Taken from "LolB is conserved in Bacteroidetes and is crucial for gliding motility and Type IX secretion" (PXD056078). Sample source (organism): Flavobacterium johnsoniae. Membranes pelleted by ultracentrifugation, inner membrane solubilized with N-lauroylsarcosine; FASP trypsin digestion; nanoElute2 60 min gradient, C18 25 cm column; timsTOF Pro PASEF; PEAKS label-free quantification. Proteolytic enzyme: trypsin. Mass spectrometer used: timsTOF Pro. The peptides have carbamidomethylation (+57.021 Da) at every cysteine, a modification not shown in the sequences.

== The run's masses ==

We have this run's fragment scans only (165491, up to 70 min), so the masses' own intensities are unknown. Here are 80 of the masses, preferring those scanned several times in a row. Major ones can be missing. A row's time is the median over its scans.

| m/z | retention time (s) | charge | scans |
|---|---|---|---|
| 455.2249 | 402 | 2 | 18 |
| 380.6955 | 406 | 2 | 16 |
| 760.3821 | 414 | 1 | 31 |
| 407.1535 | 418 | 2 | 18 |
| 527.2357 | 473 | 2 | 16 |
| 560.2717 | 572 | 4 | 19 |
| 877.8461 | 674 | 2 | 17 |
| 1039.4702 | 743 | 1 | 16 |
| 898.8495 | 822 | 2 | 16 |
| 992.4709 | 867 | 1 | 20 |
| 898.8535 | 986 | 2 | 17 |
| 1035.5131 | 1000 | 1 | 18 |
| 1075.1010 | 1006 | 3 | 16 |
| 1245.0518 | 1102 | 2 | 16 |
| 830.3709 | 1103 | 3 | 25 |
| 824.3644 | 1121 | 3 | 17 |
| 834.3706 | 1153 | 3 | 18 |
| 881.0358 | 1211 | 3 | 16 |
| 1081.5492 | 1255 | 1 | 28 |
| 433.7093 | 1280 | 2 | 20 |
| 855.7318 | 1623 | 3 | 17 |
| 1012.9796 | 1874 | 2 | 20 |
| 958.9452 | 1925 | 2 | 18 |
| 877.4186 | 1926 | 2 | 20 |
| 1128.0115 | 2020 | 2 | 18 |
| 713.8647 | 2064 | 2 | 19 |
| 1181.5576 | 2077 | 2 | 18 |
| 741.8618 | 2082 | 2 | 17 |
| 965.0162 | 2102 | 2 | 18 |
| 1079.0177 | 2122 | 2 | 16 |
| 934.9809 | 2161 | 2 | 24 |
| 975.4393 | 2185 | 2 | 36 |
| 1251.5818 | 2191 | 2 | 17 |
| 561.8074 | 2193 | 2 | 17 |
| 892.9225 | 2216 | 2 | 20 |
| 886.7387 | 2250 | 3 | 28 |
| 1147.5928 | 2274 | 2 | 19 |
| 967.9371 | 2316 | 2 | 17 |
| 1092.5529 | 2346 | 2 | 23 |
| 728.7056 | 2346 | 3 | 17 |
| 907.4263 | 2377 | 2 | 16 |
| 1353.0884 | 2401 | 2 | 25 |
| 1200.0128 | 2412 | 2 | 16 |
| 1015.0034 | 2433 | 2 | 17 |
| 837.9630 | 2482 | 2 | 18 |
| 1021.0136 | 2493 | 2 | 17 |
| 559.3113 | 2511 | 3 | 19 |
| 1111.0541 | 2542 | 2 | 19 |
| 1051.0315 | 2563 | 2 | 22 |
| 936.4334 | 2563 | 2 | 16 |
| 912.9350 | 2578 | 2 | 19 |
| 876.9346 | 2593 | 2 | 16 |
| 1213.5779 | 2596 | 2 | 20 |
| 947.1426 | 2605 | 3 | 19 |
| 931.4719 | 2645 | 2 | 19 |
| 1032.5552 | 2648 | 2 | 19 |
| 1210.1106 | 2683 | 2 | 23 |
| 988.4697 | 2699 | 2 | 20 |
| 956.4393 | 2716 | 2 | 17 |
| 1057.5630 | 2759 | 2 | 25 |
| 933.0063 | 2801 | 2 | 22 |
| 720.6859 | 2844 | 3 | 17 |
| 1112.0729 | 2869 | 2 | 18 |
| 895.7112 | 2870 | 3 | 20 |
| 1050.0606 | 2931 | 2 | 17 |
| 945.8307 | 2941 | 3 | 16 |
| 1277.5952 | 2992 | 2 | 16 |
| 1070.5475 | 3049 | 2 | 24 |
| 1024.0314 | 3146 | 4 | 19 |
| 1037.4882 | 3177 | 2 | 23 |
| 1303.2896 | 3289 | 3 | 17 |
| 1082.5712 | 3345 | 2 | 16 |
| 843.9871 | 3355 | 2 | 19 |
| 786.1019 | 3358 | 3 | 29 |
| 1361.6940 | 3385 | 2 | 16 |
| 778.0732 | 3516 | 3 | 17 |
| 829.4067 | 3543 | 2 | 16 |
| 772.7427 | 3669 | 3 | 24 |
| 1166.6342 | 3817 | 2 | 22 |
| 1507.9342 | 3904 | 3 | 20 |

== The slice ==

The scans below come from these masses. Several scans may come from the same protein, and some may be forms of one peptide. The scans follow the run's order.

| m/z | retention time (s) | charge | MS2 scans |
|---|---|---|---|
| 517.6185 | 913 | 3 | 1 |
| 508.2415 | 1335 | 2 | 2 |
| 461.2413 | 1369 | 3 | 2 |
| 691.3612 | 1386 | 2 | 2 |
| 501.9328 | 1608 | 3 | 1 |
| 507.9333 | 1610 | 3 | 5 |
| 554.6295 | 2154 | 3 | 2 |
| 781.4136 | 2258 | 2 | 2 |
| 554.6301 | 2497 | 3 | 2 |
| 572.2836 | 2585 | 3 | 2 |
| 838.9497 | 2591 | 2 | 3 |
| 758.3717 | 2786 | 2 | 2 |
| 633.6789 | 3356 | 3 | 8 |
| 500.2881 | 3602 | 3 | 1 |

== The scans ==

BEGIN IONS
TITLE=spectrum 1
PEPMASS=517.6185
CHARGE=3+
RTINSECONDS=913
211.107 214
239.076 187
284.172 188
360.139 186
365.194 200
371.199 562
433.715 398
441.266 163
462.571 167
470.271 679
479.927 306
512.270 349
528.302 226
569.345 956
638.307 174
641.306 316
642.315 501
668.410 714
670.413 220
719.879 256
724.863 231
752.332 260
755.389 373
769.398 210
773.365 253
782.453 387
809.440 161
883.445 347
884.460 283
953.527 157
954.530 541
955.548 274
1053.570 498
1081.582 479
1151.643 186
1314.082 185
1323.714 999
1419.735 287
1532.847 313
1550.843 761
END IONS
Candidate: INHEFKNVVVSHK
Match probability: 99%
Peak assignments:
  211.11 b2-17
  284.17 y2
  365.19 b3
  433.72 b7-17^2+
  470.27 y4
  479.93 y12^3+
  569.35 y5
  641.31 b5
  668.41 y6
  769.40 b6
  782.45 y7
  883.45 b7
  1081.58 b9
  1323.71 y11
  1550.84 precursor

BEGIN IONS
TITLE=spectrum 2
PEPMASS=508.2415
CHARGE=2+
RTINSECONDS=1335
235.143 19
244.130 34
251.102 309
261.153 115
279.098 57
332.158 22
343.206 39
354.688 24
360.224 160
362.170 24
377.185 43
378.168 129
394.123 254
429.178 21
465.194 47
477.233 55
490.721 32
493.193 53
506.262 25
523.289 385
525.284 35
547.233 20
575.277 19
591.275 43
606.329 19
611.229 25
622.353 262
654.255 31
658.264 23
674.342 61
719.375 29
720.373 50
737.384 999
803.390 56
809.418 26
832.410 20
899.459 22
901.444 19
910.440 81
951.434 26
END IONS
Candidate: DYDVYVNK
Match probability: 99%
Peak assignments:
  244.13 y2-17
  251.10 a2
  261.15 y2
  279.10 b2
  360.22 y3
  377.19 internal YVN
  378.17 internal YDV
  394.12 b3
  477.23 internal DVYV
  493.19 b4
  506.26 y4-17
  523.29 y4
  622.35 y5
  719.38 y6-18
  737.38 y6

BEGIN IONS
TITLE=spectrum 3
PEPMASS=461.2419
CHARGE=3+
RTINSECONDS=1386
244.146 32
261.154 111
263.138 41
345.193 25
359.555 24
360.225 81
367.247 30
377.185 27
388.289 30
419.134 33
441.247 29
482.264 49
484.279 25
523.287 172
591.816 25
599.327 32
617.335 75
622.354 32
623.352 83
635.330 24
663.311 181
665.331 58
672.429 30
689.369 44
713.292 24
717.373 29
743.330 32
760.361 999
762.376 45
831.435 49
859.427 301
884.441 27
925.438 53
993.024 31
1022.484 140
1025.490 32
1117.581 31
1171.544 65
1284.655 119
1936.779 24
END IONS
Compared with scan 2, the neutral mass is about 366.24 Da heavier. Shared peaks include that scan's y2, y3, y4 and y5. Moved by the same mass: that scan's b3 to 760.36 (b6 here), b4 to 859.43 (b7 here).
Candidate: PIRDYDVYVNK
Match probability: 99%
Peak assignments:
  261.15 y2
  263.14 internal VY
  360.23 y3
  367.25 b3
  482.26 b4
  523.29 y4
  622.35 y5
  743.33 b6-17
  760.36 b6
  831.44 a7
  859.43 b7
  1022.48 b8
  1284.66 y10

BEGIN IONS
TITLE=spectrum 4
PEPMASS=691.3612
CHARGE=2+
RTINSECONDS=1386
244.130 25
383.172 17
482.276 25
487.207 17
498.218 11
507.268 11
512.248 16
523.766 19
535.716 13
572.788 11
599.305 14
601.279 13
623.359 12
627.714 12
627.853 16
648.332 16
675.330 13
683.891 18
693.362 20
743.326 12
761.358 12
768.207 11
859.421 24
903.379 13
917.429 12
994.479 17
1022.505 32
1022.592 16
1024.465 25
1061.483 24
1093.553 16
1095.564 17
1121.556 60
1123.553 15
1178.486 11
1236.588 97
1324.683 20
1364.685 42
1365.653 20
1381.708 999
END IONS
The same neutral mass as scan 3, in a different charge state and at about the same time. The peaks in common include scan 3's b4, b7 and b8.
Candidate: PIRDYDVYVNK
Match probability: 60%
Peak assignments:
  244.13 y2-17
  482.28 b4
  743.33 b6-17
  859.42 b7
  1022.51 b8
  1121.56 b9
  1381.71 precursor

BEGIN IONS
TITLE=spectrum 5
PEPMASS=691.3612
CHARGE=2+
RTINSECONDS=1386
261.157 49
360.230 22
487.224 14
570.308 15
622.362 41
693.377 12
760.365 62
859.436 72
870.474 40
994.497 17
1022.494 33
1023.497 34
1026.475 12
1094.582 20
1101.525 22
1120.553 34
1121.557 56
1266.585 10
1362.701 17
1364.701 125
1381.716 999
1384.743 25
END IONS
Same neutral mass as scan 3, in a different charge state and at about the same time. Shared peaks include that scan's b6, b7, b8, y2, y3 and y5.
Candidate: PIRDYDVYVNK
Match probability: 85%
Peak assignments:
  261.16 y2
  360.23 y3
  622.36 y5
  760.37 b6
  859.44 b7
  1022.49 b8
  1023.50 b8 M+1
  1121.56 b9
  1381.72 precursor

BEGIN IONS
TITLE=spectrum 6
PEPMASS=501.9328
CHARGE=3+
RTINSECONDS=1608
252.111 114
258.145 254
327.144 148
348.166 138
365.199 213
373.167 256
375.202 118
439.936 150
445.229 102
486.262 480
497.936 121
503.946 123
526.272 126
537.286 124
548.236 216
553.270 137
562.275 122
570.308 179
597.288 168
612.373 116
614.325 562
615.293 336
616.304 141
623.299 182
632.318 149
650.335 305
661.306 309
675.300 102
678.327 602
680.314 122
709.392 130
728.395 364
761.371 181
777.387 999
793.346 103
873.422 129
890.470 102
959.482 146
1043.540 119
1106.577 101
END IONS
Candidate: INHPSEVLELD(-18.01)QK
Match probability: 20%
Also possible: INHPSEVLE(-18.01)LDQK, probability 15%
Peak assignments for the leading candidate:
  252.11 internal NH
  258.15 y2-17
  348.17 b3-17
  365.20 b3
  445.23 b4-17
  570.31 y10^2+
  597.29 y5-17
  614.33 y5
  650.34 a6
  661.31 b6-17
  678.33 b6
  709.39 y6-18
  777.39 b7
  890.47 b8

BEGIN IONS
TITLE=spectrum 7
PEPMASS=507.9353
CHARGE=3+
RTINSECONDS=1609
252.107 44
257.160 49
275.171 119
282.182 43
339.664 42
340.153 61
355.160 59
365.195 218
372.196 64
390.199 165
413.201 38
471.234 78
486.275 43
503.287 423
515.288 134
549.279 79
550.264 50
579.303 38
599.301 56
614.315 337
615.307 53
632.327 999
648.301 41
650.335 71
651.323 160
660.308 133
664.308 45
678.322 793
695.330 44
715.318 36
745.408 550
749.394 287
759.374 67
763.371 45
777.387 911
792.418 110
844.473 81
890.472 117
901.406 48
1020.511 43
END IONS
Candidate: INHPSEVLELDQK
Match probability: 99%
Peak assignments:
  252.11 internal NH
  257.16 y2-18
  275.17 y2
  339.66 b6^2+
  365.20 b3
  390.20 y3
  413.20 internal PSEV
  503.29 y4
  549.28 b5
  579.30 y10^2+
  614.32 y5-18
  615.31 y5-17
  632.33 y5
  660.31 b6-18
  678.32 b6
  745.41 y6
  749.39 a7
  759.37 b7-18
  777.39 b7
  844.47 y7
  890.47 b8

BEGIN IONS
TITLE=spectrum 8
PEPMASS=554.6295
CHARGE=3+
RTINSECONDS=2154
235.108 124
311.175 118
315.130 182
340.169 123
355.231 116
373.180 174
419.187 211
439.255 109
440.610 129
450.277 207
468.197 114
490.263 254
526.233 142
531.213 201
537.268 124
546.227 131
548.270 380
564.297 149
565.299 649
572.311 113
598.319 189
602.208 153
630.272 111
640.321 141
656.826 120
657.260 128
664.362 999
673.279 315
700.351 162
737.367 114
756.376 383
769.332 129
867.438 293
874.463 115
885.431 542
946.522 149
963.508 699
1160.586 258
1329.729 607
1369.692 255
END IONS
Candidate: VIAANETGEIVN(+0.98)GFVK
Match probability: 85%
Peak assignments:
  315.13 internal ANE
  355.23 b4
  450.28 y4
  548.27 y5-17
  565.30 y5
  598.32 b6
  664.36 y6
  756.38 b8
  867.44 b9-18
  885.43 b9
  963.51 y9

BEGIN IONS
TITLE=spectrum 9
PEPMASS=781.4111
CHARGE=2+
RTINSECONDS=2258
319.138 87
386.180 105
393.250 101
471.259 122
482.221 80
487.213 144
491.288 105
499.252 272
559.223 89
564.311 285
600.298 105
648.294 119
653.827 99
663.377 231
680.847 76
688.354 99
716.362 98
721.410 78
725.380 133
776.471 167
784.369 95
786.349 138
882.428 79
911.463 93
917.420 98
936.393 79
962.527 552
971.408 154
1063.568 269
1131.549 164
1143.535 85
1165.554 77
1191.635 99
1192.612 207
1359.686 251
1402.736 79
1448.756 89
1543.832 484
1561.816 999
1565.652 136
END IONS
Candidate: IAANETGEIVNGFVK
Match probability: 99%
Peak assignments:
  319.14 internal NGF
  393.25 y3
  482.22 b5-17
  499.25 b5
  564.31 y5
  600.30 b6
  653.83 y12^2+
  663.38 y6
  680.85 y13-17^2+
  716.36 y14-17^2+
  776.47 y7
  786.35 b8
  882.43 b9-17
  962.53 y9
  1063.57 y10
  1192.61 y11
  1359.69 y13-18
  1448.76 y14
  1561.82 precursor

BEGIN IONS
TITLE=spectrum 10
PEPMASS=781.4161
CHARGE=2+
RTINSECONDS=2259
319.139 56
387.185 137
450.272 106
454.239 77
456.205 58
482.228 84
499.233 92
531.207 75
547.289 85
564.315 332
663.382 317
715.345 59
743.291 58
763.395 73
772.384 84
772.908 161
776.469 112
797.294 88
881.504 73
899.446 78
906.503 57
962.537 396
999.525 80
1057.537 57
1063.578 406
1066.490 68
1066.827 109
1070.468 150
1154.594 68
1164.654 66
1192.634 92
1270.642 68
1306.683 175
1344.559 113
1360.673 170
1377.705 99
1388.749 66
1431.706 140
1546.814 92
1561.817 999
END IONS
The same precursor as scan 9 and at about the same time. The peaks in common include scan 9's y5, y6, y7, y9, y10 and y11.
Candidate: IAANETGEIVNGFVK
Match probability: 99%
Peak assignments:
  319.14 internal NGF
  450.27 y4
  482.23 b5-17
  547.29 y5-17
  564.32 y5
  663.38 y6
  772.91 precursor-17^2+
  776.47 y7
  899.45 b9
  962.54 y9
  1063.58 y10
  1192.63 y11
  1306.68 y12
  1360.67 y13-17
  1377.71 y13
  1431.71 y14-17
  1561.82 precursor

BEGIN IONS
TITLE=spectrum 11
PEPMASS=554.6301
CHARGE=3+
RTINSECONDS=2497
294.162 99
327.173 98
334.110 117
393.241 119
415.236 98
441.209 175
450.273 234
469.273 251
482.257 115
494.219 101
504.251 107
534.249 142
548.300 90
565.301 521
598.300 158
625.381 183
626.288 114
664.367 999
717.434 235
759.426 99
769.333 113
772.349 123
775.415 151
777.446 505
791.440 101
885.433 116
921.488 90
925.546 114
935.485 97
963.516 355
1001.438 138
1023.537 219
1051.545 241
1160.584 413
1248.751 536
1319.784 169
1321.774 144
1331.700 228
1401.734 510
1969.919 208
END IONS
Same precursor as scan 8, but 6 min later. Shared peaks include scan 8's b9, y4, y5, y6 and y9.
Candidate: VIAANETGEIVN(+0.98)GFVK
Match probability: 90%
Peak assignments:
  450.27 y4
  469.27 b5
  482.26 y9^2+
  565.30 y5
  664.37 y6
  777.45 y7
  885.43 b9
  963.52 y9

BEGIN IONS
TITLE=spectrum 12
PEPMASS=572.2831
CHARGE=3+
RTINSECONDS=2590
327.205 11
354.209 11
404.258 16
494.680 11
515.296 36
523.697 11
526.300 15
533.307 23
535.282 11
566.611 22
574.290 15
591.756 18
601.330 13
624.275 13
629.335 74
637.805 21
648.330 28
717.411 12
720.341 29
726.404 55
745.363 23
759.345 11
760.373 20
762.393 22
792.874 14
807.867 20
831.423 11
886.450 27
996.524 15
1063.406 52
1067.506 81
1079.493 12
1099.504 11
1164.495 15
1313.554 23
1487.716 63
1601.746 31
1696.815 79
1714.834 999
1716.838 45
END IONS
Candidate: LNVVILDFDDEKTR with a calcium ion in place of two protons (+37.947 Da); the site is not settled
Match probability: 90%
Peak assignments:
  327.21 b3
  404.26 y3
  515.30 y4-18
  523.70 y8-17^2+
  533.31 y4
  566.61 precursor-17^3+
  648.33 y5
  720.34 b12^2+
  792.87 y13-17^2+
  1063.41 y8
  1067.51 b9
  1487.72 y12
  1601.75 y13
  1714.83 precursor

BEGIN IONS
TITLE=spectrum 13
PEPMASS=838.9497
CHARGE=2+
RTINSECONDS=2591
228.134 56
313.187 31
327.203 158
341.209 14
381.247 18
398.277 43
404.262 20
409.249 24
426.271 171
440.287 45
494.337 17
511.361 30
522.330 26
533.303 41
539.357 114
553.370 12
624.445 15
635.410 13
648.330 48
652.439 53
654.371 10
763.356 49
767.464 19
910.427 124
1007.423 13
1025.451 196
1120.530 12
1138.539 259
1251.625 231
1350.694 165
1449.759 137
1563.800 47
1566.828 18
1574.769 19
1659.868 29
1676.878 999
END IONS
Against scan 12, the neutral mass is about 37.94 Da lighter. Shared peaks include scan 12's b3, y3, y4 and y5. Moved by the same mass: that scan's y8 to 1025.45, y12 to 1449.76, y13 to 1563.80.
Candidate: LNVVILDFDDEKTR
Match probability: 99%
Peak assignments:
  228.13 b2
  313.19 internal NVV
  327.20 b3
  398.28 a4
  404.26 y3
  409.25 b4-17
  426.27 b4
  511.36 a5
  522.33 b5-17
  533.30 y4
  539.36 b5
  624.45 a6
  635.41 b6-17
  648.33 y5
  652.44 b6
  763.36 y6
  767.46 b7
  910.43 y7
  1025.45 y8
  1120.53 y9-18
  1138.54 y9
  1251.63 y10
  1350.69 y11
  1449.76 y12
  1563.80 y13
  1676.88 precursor

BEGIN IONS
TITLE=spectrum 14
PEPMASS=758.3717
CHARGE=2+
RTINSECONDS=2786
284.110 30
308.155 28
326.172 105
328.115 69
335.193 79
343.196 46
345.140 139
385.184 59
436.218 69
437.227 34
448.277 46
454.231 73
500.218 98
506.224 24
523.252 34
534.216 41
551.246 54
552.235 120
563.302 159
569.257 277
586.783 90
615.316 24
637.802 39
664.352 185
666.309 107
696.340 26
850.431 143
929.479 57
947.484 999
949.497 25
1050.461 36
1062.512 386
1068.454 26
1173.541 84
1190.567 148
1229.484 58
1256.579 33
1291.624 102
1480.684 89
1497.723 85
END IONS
Candidate: (-17.03)-QLTQDPWTDITSK
Match probability: 99%
Peak assignments:
  326.17 b3
  335.19 y3
  343.20 internal LTQ
  345.14 internal TQD
  436.22 b4-18
  448.28 y4
  454.23 b4
  500.22 internal DPWT
  551.25 b5-18
  552.24 b5-17
  563.30 y5
  569.26 b5
  586.78 y10-18^2+
  637.80 y11-17^2+
  664.35 y6
  666.31 b6
  850.43 y7
  929.48 y8-18
  947.48 y8
  1050.46 b9-18
  1062.51 y9
  1173.54 y10-17
  1190.57 y10
  1291.62 y11

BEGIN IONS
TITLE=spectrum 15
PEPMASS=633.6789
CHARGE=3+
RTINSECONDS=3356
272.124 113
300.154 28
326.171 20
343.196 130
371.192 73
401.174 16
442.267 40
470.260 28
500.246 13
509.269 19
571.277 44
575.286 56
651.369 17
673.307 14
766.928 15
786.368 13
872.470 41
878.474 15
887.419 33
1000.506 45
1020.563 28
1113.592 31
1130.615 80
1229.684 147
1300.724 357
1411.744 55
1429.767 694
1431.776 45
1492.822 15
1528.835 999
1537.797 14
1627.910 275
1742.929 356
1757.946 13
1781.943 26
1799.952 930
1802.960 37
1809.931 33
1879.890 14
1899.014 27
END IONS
Candidate: VGDVVEAVILTLDREDR
Match probability: 99%
Peak assignments:
  272.12 b3
  300.15 internal VEA
  343.20 a4
  371.19 b4
  401.17 y3-18
  442.27 a5
  470.26 b5
  509.27 y8^2+
  575.29 y4
  786.37 y6-17
  887.42 y7-17
  1000.51 y8-17
  1113.59 y9-17
  1130.62 y9
  1229.68 y10
  1300.72 y11
  1411.74 y12-18
  1429.77 y12
  1528.84 y13
  1627.91 y14
  1742.93 y15
  1781.94 y16-18
  1799.95 y16
  1899.01 precursor

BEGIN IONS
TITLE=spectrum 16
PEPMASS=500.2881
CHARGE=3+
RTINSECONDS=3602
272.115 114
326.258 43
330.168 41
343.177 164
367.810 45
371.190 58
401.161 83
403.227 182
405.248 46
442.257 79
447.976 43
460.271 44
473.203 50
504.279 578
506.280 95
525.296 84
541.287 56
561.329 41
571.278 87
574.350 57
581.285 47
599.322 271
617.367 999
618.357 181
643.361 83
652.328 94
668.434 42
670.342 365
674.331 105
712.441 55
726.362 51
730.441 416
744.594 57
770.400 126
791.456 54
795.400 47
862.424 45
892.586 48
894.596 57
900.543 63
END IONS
Relative to scan 15, this peptide measures about 400.17 Da lighter. Recurring here: that scan's b4. Moved by the same mass: scan 15's y9 to 730.44 (y6 here), y11 to 900.54 (y8 here).
Candidate: VGDVVEAVILTLDR
Match probability: 99%
Peak assignments:
  371.19 b4
  403.23 y3
  442.26 y8-17^2+
  504.28 y4
  581.29 b6-18
  617.37 y5
  652.33 b7-18
  670.34 b7
  712.44 y6-18
  730.44 y6
  900.54 y8

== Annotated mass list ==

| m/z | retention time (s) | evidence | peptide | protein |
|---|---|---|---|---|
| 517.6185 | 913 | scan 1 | INHEFKNVVVSHK | 30S ribosomal protein S1 (A0A1M6TFV7) |
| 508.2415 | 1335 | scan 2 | DYDVYVNK | 30S ribosomal protein S1 (A0A1M6TFV7) |
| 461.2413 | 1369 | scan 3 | PIRDYDVYVNK | 30S ribosomal protein S1 (A0A1M6TFV7) |
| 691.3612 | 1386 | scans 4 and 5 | PIRDYDVYVNK | 30S ribosomal protein S1 (A0A1M6TFV7) |
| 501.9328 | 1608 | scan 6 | INHPSEVLELD(-18.01)QK (only a guess) | 30S ribosomal protein S1 (A0A1M6TFV7), if the peptide is right |
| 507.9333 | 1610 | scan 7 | INHPSEVLELDQK | 30S ribosomal protein S1 (A0A1M6TFV7) |
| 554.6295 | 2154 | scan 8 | VIAANETGEIVN(+0.98)GFVK | 30S ribosomal protein S1 (A0A1M6TFV7) |
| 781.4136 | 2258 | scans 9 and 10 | IAANETGEIVNGFVK | 30S ribosomal protein S1 (A0A1M6TFV7) |
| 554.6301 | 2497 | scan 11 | VIAANETGEIVN(+0.98)GFVK | 30S ribosomal protein S1 (A0A1M6TFV7) |
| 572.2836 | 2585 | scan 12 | LNVVILDFDDEKTR + a calcium ion in place of two protons (+37.947 Da) (site open) | 30S ribosomal protein S1 (A0A1M6TFV7) |
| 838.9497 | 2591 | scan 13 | LNVVILDFDDEKTR | 30S ribosomal protein S1 (A0A1M6TFV7) |
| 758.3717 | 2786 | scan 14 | (-17.03)-QLTQDPWTDITSK | 30S ribosomal protein S1 (A0A1M6TFV7) |
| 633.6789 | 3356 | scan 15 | VGDVVEAVILTLDREDR | 30S ribosomal protein S1 (A0A1M6TFV7) |
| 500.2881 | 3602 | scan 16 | VGDVVEAVILTLDR | 30S ribosomal protein S1 (A0A1M6TFV7) |

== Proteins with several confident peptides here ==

- Scans 1, 2, 3, 5, 7, 8, 9, 10, 11, 12, 13, 14, 15 and 16: 10 peptides of 30S ribosomal protein S1 (SAMN05444388_11595, A0A1M6TFV7). These scans cover residues 123-138, 165-175, 184-196, 253-279, 349-365 and 373-385 of its 591 residues. Scans 4 and 6 may belong here too.